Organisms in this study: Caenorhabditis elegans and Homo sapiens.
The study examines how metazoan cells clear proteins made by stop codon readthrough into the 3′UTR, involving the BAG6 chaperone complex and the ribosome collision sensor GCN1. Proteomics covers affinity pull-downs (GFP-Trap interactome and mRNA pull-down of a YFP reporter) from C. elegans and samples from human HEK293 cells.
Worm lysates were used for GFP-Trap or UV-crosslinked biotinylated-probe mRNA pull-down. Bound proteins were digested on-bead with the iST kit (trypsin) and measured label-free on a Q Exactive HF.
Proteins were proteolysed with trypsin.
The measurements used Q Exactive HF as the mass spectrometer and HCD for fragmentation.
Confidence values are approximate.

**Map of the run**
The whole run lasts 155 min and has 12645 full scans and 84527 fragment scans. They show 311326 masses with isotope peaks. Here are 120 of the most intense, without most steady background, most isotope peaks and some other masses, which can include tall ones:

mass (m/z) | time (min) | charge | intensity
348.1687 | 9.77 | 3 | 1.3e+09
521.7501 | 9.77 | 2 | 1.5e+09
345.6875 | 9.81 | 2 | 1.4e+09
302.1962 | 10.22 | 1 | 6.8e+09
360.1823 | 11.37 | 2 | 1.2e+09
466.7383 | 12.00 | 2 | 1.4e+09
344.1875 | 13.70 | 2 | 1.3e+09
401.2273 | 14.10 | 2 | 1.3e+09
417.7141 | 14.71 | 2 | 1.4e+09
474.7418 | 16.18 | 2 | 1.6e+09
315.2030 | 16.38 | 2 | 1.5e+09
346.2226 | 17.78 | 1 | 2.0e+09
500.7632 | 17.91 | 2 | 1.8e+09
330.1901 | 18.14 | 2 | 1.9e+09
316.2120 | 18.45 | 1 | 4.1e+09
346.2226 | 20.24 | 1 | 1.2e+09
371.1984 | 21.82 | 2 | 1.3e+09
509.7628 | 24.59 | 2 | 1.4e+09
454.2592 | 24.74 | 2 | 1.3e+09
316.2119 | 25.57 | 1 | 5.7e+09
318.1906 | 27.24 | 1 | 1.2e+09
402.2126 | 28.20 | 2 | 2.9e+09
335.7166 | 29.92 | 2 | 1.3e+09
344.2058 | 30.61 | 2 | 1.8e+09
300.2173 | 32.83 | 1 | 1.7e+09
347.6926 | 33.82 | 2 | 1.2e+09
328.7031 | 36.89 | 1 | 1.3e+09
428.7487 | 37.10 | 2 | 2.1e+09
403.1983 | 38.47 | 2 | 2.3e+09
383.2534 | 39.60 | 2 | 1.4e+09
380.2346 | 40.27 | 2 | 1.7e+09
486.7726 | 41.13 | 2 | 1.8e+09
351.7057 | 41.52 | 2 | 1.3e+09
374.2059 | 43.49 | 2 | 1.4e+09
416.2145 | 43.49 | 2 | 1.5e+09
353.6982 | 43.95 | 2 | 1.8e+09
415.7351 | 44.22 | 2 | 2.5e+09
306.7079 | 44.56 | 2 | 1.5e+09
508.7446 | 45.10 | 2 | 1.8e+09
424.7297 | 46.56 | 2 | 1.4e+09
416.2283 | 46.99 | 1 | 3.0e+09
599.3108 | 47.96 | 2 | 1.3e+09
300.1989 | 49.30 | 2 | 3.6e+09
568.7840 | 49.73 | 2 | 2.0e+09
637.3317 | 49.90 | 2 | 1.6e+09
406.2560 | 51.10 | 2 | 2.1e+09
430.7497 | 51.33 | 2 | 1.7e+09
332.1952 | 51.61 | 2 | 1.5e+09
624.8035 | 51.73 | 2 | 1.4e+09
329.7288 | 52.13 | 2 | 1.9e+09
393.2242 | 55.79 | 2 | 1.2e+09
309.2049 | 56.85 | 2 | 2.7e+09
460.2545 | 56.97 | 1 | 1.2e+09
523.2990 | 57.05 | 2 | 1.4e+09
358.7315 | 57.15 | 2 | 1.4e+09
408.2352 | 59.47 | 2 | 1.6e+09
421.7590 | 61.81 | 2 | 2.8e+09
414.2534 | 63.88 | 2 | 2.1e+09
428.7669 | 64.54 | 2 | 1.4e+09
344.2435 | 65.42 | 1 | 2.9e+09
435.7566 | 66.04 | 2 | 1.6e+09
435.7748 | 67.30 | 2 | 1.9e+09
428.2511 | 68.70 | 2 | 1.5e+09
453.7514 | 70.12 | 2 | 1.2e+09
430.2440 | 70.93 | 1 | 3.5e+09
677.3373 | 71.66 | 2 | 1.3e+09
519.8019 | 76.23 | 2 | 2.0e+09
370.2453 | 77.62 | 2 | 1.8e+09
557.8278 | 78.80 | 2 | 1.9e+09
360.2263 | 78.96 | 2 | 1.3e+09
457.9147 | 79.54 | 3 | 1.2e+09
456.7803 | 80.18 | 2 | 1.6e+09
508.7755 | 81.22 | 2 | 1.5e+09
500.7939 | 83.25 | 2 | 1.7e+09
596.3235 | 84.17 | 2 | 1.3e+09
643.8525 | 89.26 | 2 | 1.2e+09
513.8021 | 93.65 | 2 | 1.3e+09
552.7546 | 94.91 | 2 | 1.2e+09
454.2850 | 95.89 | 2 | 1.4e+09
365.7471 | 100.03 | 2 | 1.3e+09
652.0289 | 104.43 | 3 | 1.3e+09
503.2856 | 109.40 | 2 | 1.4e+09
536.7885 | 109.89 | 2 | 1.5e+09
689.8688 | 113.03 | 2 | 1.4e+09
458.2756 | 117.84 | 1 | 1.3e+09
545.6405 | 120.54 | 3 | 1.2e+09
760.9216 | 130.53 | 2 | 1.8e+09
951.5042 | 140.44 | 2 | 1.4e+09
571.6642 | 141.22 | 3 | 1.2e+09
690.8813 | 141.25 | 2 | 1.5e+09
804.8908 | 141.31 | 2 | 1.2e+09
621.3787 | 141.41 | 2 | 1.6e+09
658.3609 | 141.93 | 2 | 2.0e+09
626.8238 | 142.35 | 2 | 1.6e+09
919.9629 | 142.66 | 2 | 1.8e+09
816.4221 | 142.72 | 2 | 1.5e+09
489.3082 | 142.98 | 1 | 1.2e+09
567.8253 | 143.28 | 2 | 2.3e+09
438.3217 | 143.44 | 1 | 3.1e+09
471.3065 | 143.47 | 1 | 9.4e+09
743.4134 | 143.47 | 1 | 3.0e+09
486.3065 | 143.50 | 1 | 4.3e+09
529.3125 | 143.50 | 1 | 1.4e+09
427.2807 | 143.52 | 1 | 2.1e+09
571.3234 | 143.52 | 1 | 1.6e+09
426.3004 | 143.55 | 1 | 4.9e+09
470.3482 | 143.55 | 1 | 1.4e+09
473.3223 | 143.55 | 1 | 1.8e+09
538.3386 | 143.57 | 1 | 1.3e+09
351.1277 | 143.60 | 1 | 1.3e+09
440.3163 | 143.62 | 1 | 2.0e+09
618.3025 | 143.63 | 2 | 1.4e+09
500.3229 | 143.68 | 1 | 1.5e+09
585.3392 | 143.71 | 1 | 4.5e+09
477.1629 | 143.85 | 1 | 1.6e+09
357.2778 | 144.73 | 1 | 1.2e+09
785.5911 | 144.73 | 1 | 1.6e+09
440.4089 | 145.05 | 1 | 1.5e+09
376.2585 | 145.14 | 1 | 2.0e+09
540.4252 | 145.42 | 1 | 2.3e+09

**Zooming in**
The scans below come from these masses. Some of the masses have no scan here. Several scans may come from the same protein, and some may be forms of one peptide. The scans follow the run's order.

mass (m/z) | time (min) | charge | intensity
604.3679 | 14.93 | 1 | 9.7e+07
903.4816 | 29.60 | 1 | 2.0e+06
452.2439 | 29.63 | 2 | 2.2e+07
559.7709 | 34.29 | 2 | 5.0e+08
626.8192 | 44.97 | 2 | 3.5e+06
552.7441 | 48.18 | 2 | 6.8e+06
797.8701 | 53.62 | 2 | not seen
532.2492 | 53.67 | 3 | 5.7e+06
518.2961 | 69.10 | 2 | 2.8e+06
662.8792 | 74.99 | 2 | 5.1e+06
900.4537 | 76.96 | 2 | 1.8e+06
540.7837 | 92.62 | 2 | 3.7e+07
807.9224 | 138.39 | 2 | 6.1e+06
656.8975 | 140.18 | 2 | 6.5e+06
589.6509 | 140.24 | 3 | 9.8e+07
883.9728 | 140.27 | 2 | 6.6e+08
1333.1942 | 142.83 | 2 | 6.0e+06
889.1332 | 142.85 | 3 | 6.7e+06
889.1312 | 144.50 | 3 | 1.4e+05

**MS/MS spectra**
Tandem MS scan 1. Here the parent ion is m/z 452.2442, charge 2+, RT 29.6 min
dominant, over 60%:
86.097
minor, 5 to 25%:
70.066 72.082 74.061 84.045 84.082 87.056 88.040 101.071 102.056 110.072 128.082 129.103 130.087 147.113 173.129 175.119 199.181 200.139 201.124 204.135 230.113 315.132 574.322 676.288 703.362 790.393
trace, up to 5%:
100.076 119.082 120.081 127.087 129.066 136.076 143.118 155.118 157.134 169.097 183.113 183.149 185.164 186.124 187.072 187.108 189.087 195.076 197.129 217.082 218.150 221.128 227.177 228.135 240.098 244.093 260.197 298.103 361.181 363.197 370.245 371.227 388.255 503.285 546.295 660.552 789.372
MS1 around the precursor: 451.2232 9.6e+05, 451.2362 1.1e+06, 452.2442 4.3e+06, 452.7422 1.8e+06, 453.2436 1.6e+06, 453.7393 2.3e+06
Top candidate: LSEADQIK (near certain)
Peaks accounted for: imm. E-H2O 84.045; imm. K-NH3 84.082; imm. L/I 86.097; imm. D 88.040; imm. Q 101.071; imm. E 102.056; y1-H2O+ 129.103; y1-NH3+ 130.087; y1+ 147.113; a2+ 173.129; b2-H2O+ 183.113; internal-AD 187.072; internal-SE-CO 189.087; b2+ 201.124; internal-SE 217.082; internal-DQ 244.093; y2+ 260.197; internal-ADQ 315.132; y3-H2O+ 370.245; y3-NH3+ 371.227; y3+ 388.255; y4+ 503.285; y5+ 574.322; y6+ 703.362; y7+ 790.393

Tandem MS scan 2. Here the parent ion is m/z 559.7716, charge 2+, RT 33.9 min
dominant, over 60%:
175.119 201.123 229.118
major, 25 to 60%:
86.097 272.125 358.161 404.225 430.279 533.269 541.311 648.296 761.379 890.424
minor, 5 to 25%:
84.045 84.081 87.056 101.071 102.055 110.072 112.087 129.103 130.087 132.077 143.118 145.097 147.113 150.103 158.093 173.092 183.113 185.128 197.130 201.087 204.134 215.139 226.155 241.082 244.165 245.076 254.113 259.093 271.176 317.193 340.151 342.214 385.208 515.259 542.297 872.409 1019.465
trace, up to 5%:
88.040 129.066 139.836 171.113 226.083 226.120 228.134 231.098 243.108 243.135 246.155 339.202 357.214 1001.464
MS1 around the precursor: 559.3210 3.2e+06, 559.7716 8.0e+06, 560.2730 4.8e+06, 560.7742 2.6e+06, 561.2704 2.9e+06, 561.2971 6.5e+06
Top candidate: VEEIDESAAR (near certain)
Peaks accounted for: imm. E-H2O 84.045; imm. L/I 86.097; imm. D 88.040; imm. E 102.055; imm. R-NH3 112.087; y1-NH3+ 158.093; y1+ 175.119; a2+ 201.123; internal-EI-CO 215.139; b2+ 229.118; internal-EE-CO 231.098; internal-EE-H2O 241.082; internal-EI 243.135; internal-DE 245.076; y2+ 246.155; internal-EE 259.093; y3+ 317.193; b3-H2O+ 340.151; b3+ 358.161; y4+ 404.225; y5-H2O+ 515.259; y5+ 533.269; y6+ 648.296; y7+ 761.379; y8-H2O+ 872.409; y8+ 890.424; y9+ 1019.465

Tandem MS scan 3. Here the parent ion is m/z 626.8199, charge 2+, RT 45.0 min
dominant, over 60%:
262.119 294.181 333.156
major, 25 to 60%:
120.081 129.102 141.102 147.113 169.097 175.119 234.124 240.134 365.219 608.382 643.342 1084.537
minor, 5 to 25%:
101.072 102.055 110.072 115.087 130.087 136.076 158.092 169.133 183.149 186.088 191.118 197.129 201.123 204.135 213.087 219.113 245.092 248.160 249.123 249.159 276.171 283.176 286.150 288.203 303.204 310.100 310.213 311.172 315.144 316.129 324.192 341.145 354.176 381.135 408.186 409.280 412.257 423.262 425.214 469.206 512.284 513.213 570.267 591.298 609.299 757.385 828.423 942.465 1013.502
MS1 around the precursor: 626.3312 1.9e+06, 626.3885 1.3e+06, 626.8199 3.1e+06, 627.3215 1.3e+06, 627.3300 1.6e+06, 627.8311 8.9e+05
Top candidate: APAANANPEELR (near certain)
Peaks accounted for: imm. E 102.055; a2+ 141.102; y1-NH3+ 158.092; b2+ 169.097; y1+ 175.119; b3+ 240.134; a4+ 283.176; y2+ 288.203; b4+ 311.172; internal-NPE 341.145; internal-PAAN 354.176; b5-NH3+ 408.186; b5+ 425.214; y11++ 591.298; y5+ 643.342; y6+ 757.385; y7+ 828.423; y8+ 942.465; y9+ 1013.502; y10+ 1084.537

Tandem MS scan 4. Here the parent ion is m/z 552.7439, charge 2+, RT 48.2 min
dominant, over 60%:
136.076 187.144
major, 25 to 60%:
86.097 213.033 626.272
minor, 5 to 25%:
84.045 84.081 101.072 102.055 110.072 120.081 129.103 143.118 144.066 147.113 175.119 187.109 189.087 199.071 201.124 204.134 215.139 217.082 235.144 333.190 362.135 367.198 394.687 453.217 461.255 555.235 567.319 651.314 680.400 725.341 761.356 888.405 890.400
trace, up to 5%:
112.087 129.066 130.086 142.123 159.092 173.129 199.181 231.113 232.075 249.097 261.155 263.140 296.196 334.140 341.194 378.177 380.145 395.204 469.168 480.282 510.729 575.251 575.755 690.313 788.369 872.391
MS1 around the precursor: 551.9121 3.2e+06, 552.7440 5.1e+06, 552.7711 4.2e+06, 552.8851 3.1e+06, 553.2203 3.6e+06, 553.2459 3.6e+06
Top candidate: DTYVAC[+57.0215]YGR (near certain)
Peaks accounted for: imm. R-NH3 112.087; imm. Y 136.076; y1+ 175.119; a2+ 189.087; b2-H2O+ 199.071; b2+ 217.082; b3-H2O+ 362.135; y3-NH3+ 378.177; b3+ 380.145; y3+ 395.204; y4+ 555.235; y5+ 626.272; y6+ 725.341; y7+ 888.405

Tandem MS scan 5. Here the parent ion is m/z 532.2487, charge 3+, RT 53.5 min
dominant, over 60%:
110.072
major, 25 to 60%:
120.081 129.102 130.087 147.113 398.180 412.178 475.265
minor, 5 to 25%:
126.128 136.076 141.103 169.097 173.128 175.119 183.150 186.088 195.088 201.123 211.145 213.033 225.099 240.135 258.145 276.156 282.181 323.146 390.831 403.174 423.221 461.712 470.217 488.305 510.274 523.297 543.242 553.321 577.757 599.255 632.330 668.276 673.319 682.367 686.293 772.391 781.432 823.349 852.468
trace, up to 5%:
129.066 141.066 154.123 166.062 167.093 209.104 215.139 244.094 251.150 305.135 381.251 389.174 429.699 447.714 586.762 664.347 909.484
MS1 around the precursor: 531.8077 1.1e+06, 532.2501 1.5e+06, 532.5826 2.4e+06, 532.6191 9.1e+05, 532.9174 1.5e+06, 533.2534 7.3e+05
Top candidate: HGQFESHVYSFEK (near certain)
Peaks accounted for: imm. H 110.072; imm. F 120.081; y1-H2O+ 129.102; y1-NH3+ 130.087; imm. Y 136.076; y1+ 147.113; a2+ 167.093; internal-GQ 186.088; b2+ 195.088; internal-SH 225.099; y2-H2O+ 258.145; y2+ 276.156; b3-H2O+ 305.135; b3+ 323.146; b7-H2O++ 403.174; b7++ 412.178; y3+ 423.221; b8++ 461.712; b4+ 470.217; b9++ 543.242; b10-H2O++ 577.757; b10++ 586.762; b5+ 599.255; b6-H2O+ 668.276; y5+ 673.319; b6+ 686.293; y6+ 772.391; b7+ 823.349

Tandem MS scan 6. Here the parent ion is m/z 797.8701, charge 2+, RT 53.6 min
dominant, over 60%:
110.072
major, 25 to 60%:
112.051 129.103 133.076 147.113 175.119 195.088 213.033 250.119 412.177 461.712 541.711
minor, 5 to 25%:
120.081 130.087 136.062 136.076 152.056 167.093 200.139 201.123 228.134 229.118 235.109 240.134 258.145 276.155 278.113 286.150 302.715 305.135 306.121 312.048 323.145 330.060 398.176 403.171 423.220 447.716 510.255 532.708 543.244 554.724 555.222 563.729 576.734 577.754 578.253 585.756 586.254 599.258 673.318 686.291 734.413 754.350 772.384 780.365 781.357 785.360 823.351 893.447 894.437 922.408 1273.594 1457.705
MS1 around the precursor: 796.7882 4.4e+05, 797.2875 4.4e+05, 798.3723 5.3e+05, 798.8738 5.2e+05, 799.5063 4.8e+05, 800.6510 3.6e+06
Same neutral mass as scan 5, in a different charge state and at about the same time. The peaks in common include scan 5's b7++, b8++, b9++, y1+, y2+, y3+, y5+ and y6+.
Top candidate: HGQFESHVYSFEK (near certain)
Peaks accounted for: imm. H 110.072; imm. F 120.081; y1-H2O+ 129.103; y1-NH3+ 130.087; imm. Y 136.076; y1+ 147.113; a2+ 167.093; b2+ 195.088; internal-SF 235.109; y2-H2O+ 258.145; y2+ 276.155; b3-H2O+ 305.135; b3-NH3+ 306.121; b3+ 323.145; b7-H2O++ 403.171; b7++ 412.177; y3+ 423.220; b8++ 461.712; y4+ 510.255; b9++ 543.244; b10-H2O++ 577.754; b10-NH3++ 578.253; b5+ 599.258; y5+ 673.318; b6+ 686.291; y6+ 772.384; b7+ 823.351; b8+ 922.408

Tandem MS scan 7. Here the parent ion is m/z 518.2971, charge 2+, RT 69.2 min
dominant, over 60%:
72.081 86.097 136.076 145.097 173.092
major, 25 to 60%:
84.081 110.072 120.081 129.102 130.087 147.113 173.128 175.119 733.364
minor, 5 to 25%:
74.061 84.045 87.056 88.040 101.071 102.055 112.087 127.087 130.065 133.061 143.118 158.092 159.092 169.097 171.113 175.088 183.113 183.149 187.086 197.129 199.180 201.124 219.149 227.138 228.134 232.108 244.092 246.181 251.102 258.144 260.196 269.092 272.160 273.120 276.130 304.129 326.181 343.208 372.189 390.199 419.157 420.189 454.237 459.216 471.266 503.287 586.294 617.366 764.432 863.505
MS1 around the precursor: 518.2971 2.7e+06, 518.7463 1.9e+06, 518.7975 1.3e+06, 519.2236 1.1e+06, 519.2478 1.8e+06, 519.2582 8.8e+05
Top candidate: TAVFSNAVVK (near certain)
Peaks accounted for: imm. V 72.081; a1+ 74.061; imm. K-NH3 84.081; imm. N 87.056; imm. F 120.081; y1-H2O+ 129.102; y1-NH3+ 130.087; a2+ 145.097; y1+ 147.113; b2+ 173.092; y2+ 246.181; b3+ 272.160; internal-SNA 273.120; internal-SNAV 372.189; internal-FSNA 420.189; y6+ 617.366; y7+ 764.432; y8+ 863.505

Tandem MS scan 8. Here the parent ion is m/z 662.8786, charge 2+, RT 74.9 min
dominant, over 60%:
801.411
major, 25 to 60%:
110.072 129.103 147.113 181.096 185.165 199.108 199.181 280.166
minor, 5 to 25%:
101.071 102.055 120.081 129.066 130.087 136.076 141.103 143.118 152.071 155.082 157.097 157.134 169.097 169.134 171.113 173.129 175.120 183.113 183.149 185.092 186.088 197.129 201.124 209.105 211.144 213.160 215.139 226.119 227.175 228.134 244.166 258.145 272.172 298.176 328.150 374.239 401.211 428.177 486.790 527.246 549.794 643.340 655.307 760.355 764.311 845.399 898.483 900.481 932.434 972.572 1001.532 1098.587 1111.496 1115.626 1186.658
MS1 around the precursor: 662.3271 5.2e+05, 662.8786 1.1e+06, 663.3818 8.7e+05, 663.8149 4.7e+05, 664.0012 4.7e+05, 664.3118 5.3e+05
Top candidate: IIPTVPSQDVQK (near certain)
Peaks accounted for: imm. Q 101.071; y1-H2O+ 129.103; y1-NH3+ 130.087; y1+ 147.113; a2+ 199.181; b2+ 227.175; y2-NH3+ 258.145; internal-PTV-H2O 280.166; internal-PTV 298.176; y3+ 374.239; y7++ 401.211; internal-PSQD 428.177; internal-PSQDV 527.246; y10++ 549.794; internal-PSQDVQ 655.307; y7+ 801.411; y8+ 900.481; y9+ 1001.532; y10+ 1098.587

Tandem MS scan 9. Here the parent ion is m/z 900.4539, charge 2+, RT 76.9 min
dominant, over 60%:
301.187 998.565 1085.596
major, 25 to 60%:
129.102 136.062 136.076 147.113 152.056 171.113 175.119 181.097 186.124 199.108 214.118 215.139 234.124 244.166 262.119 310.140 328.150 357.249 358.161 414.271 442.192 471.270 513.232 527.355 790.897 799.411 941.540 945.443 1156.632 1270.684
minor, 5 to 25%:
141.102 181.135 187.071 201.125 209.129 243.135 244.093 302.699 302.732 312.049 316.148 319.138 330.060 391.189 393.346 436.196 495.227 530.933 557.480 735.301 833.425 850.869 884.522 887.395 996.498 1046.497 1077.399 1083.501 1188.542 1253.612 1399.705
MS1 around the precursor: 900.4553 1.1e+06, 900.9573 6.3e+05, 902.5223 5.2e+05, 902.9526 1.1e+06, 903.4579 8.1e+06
Top candidate: MAPTENASGGGNSVILGPK (near certain)
Peaks accounted for: y1-H2O+ 129.102; y1+ 147.113; y2+ 244.166; y3+ 301.187; internal-PTE-H2O 310.140; internal-PTE 328.150; y4+ 414.271; internal-PTEN 442.192; y10++ 471.270; internal-PTENA 513.232; y5+ 527.355; y17-NH3++ 790.897; y17++ 799.411; y9+ 884.522; y10+ 941.540; y11+ 998.565; y12+ 1085.596; y13+ 1156.632; y14+ 1270.684

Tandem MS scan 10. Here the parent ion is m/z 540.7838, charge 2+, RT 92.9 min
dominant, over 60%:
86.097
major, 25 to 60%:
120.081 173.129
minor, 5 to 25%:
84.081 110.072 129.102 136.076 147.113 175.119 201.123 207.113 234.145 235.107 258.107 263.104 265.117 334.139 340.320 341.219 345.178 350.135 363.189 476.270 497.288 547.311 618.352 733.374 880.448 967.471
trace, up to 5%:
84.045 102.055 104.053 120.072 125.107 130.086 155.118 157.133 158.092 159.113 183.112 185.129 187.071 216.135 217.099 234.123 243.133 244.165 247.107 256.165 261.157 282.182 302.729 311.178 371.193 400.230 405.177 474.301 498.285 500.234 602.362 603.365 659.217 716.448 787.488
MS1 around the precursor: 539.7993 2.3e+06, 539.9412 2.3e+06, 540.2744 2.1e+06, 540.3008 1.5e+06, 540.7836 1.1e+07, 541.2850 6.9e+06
Top candidate: LSFDAALESK (near certain)
Peaks accounted for: imm. E-H2O 84.045; imm. K-NH3 84.081; imm. L/I 86.097; imm. E 102.055; imm. F 120.081; y1-H2O+ 129.102; y1-NH3+ 130.086; y1+ 147.113; internal-AL-CO 157.133; a2+ 173.129; b2-H2O+ 183.112; internal-AL 185.129; internal-DA 187.071; b2+ 201.123; internal-SF-CO 207.113; y2-H2O+ 216.135; internal-SF-H2O 217.099; y2+ 234.145; internal-SF 235.107; internal-LE 243.133; internal-AAL 256.165; internal-DAA 258.107; internal-FD 263.104; internal-FDA 334.139; y3-H2O+ 345.178; internal-SFD 350.135; y3+ 363.189; internal-DAAL 371.193; internal-FDAA 405.177; y4+ 476.270; y5+ 547.311; y6+ 618.352; y7+ 733.374; y8+ 880.448; y9+ 967.471

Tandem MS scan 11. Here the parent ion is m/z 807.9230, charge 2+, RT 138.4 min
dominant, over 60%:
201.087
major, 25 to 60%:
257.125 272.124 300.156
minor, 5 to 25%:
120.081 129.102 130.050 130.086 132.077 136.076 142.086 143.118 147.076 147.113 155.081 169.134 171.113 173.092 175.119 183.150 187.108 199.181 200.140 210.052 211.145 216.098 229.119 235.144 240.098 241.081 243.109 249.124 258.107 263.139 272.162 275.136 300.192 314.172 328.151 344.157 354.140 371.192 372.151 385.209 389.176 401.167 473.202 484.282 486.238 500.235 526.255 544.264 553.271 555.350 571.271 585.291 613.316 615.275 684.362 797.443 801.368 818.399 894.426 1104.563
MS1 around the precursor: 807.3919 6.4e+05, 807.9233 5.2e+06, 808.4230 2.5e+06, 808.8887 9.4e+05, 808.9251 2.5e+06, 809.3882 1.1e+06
Top candidate: AEVAEALIK[+58.0055]AATNQQ (likely)
Peaks accounted for: y1-NH3+ 130.050; internal-VA-CO 143.118; y1+ 147.076; internal-VA 171.113; a2+ 173.092; b2+ 201.087; internal-TN 216.098; internal-EV 229.119; internal-NQ 243.109; y2-H2O+ 257.125; y2-NH3+ 258.107; internal-AEA 272.124; a3+ 272.162; y2+ 275.136; b3+ 300.156; internal-IK[+58.0055] 300.192; internal-EAL 314.172; internal-TNQ 344.157; b4+ 371.192; y3-NH3+ 372.151; internal-AEAL 385.209; y3+ 389.176; y4-NH3+ 473.202; b5+ 500.235; b6-H2O+ 553.271; b6+ 571.271; y6-NH3+ 615.275; b7+ 684.362; b8+ 797.443; y7-NH3+ 801.368; y7+ 818.399

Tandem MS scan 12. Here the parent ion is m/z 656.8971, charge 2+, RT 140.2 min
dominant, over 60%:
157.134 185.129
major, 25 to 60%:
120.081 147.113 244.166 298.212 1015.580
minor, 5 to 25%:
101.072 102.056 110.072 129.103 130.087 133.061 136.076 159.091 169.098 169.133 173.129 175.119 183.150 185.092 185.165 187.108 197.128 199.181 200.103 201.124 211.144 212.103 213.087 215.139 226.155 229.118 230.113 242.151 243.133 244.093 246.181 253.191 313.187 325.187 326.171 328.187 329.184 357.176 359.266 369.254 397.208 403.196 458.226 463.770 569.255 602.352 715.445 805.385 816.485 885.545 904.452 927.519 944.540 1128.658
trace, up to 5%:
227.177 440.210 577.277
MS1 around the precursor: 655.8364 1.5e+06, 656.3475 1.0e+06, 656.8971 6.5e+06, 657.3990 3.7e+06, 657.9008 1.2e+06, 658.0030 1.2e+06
Top candidate: ALLAQTINEIVK (near certain)
Peaks accounted for: imm. Q 101.072; imm. E 102.056; y1-H2O+ 129.103; y1-NH3+ 130.087; y1+ 147.113; a2+ 157.134; b2+ 185.129; internal-TI-H2O 197.128; internal-LL-CO 199.181; internal-AQ 200.103; internal-QT-H2O 212.103; internal-TI 215.139; internal-LL 227.177; internal-QT 230.113; internal-EI 243.133; internal-NE 244.093; y2+ 246.181; b3+ 298.212; internal-LAQ 313.187; internal-TIN 329.184; internal-INE 357.176; y3+ 359.266; b4+ 369.254; internal-TINE 458.226; y8-H2O++ 463.770; y5+ 602.352; y7+ 816.485; y8-NH3+ 927.519; y8+ 944.540; y9+ 1015.580; y10+ 1128.658

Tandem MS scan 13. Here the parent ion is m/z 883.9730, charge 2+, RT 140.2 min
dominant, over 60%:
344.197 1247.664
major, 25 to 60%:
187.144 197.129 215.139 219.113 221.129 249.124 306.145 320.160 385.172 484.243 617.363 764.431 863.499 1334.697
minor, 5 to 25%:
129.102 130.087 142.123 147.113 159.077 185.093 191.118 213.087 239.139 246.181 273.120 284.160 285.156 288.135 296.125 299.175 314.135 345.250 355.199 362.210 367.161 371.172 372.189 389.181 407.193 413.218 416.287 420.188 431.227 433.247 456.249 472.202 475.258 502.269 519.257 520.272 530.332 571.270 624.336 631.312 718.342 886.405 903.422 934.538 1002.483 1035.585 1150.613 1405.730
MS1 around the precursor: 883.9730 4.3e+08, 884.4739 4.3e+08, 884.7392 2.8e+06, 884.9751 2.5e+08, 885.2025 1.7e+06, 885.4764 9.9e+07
Compared with scan 7, the neutral mass is about 731.35 Da heavier. Shared peaks include scan 7's y1+, y2+, y6+, y7+ and y8+.
Top candidate: LTFASPDTAVFSNAVVK (near certain)
Peaks accounted for: y1-H2O+ 129.102; y1-NH3+ 130.087; y1+ 147.113; internal-AS 159.077; internal-SP 185.093; a2+ 187.144; internal-FA-CO 191.118; b2-H2O+ 197.129; internal-PD 213.087; b2+ 215.139; internal-FA 219.113; internal-TF-CO 221.129; y2+ 246.181; internal-TF 249.124; internal-SNA 273.120; internal-NAV 285.156; internal-FAS-H2O 288.135; internal-PDT-H2O 296.125; internal-FAS 306.145; internal-PDT 314.135; internal-TFA 320.160; b3-H2O+ 344.197; y3+ 345.250; b3+ 362.210; internal-SNAV 372.189; internal-PDTA 385.172; internal-TFAS 407.193; y4+ 416.287; internal-FSNA 420.188; b4+ 433.247; internal-PDTAV 484.243; b5-H2O+ 502.269; b5+ 520.272; y5+ 530.332; y6+ 617.363; y12++ 624.336; internal-PDTAVF 631.312; y7+ 764.431; y8+ 863.499; y9+ 934.538; y10+ 1035.585; y11+ 1150.613; y12+ 1247.664; y13+ 1334.697; y14+ 1405.730

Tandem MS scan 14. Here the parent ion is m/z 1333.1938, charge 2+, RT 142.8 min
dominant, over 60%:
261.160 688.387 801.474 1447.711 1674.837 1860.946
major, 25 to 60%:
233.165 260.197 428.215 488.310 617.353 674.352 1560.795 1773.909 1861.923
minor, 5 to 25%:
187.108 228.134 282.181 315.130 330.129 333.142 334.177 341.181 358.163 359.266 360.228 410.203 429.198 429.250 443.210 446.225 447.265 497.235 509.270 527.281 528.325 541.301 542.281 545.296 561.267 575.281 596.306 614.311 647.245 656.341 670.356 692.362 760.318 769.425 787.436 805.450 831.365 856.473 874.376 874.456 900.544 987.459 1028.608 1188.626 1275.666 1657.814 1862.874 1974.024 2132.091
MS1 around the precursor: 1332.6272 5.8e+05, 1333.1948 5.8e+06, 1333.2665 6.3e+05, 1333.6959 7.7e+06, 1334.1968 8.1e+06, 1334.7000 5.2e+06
Top candidate: LFVSSGTLSVNIDGSC[+57.0215]QVLAEEVLK (near certain)
Peaks accounted for: internal-VS 187.108; internal-NI 228.134; a2+ 233.165; y2+ 260.197; b2+ 261.160; internal-AEE 330.129; internal-SSGT 333.142; internal-FVS 334.177; internal-EEV 358.163; y3+ 359.266; b3+ 360.228; internal-AEEV 429.198; b4-H2O+ 429.250; b4+ 447.265; y4+ 488.310; y5+ 617.353; b7-H2O+ 674.352; y6+ 688.387; b7+ 692.362; b8-H2O+ 787.436; y7+ 801.474; b8+ 805.450; y8+ 900.544; y9+ 1028.608; y10+ 1188.626; y11+ 1275.666; y13+ 1447.711; y14+ 1560.795; y15-NH3+ 1657.814; y15+ 1674.837; y16+ 1773.909; y17+ 1860.946; y18+ 1974.024; y20+ 2132.091

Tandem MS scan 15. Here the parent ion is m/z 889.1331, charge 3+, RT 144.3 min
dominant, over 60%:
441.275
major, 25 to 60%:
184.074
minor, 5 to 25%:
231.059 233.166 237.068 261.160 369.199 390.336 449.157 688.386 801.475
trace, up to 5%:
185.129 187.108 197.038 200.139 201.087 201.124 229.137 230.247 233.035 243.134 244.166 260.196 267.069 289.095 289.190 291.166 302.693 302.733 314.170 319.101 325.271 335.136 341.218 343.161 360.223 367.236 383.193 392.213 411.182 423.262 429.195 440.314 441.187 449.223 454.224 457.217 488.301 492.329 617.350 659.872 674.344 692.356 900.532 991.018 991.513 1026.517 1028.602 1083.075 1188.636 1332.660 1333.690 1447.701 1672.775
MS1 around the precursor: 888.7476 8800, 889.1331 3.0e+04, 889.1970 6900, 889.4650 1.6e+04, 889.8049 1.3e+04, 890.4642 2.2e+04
Same neutral mass as scan 14, in a different charge state. The peaks in common include that scan's y4+, y5+, y6+, y7+, y8+, y9+, y10+ and y13+.
Top candidate: LFVSSGTLSVNIDGSC[+57.0215]QVLAEEVLK (near certain)
Peaks accounted for: a2+ 233.166; y2+ 260.196; b2+ 261.160; internal-LAE 314.170; internal-QVL 341.218; internal-NID 343.161; b3+ 360.223; internal-AEEV 429.195; y4+ 488.301; y5+ 617.350; b7-H2O+ 674.344; y6+ 688.386; b7+ 692.356; y7+ 801.475; y8+ 900.532; y9+ 1028.602; y10+ 1188.636; y12+ 1332.660; b13+ 1333.690; y13+ 1447.701

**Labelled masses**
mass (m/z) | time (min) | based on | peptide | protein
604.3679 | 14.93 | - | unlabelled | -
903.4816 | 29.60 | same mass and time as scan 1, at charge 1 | LSEADQIK | C33C12.4
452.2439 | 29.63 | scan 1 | LSEADQIK | C33C12.4
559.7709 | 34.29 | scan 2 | VEEIDESAAR | F58F12.1
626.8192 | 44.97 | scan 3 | APAANANPEELR | F58F12.1
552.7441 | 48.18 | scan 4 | DTYVAC[+57.0215]YGR | Sigma non-opioid intracellular receptor 1 (O02109)
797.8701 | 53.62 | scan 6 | HGQFESHVYSFEK | Sigma non-opioid intracellular receptor 1 (O02109)
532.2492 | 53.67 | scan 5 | HGQFESHVYSFEK | Sigma non-opioid intracellular receptor 1 (O02109)
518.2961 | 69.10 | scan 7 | TAVFSNAVVK | F58F12.1
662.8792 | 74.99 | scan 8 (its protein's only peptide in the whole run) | IIPTVPSQDVQK | grd-6 (rests on one peptide)
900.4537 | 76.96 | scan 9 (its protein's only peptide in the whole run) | MAPTENASGGGNSVILGPK | Uncharacterized protein (Q9U3S6) (rests on one peptide)
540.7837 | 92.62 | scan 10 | LSFDAALESK | C33C12.4
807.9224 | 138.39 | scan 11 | AEVAEALIK[+58.0055]AATNQQ (uncertain) | F58F12.1, if the peptide is right
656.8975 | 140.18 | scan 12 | ALLAQTINEIVK | elpc-3
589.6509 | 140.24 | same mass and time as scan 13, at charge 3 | LTFASPDTAVFSNAVVK | F58F12.1
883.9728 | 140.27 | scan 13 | LTFASPDTAVFSNAVVK | F58F12.1
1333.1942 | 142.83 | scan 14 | LFVSSGTLSVNIDGSC[+57.0215]QVLAEEVLK | F58F12.1
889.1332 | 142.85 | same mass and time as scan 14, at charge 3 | LFVSSGTLSVNIDGSC[+57.0215]QVLAEEVLK | F58F12.1
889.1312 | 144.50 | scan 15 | LFVSSGTLSVNIDGSC[+57.0215]QVLAEEVLK | F58F12.1

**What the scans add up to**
- Scans 1 and 10: 2 peptides of Conserved secreted protein (C33C12.4, O16576). These scans cover residues 22-29 and 50-59 of its 156 residues.
- Scans 2, 3, 7, 13, 14 and 15: 5 peptides of ATP synthase subunit delta, mitochondrial (F58F12.1, Q09544). These scans cover residues 21-49 and 90-124 of its 163 residues. Scan 11 may belong here too.
- Scans 4, 5 and 6: 2 peptides of Sigma non-opioid intracellular receptor 1 (CELE_W08F4.3, O02109). These scans cover residues 150-171 of its 228 residues.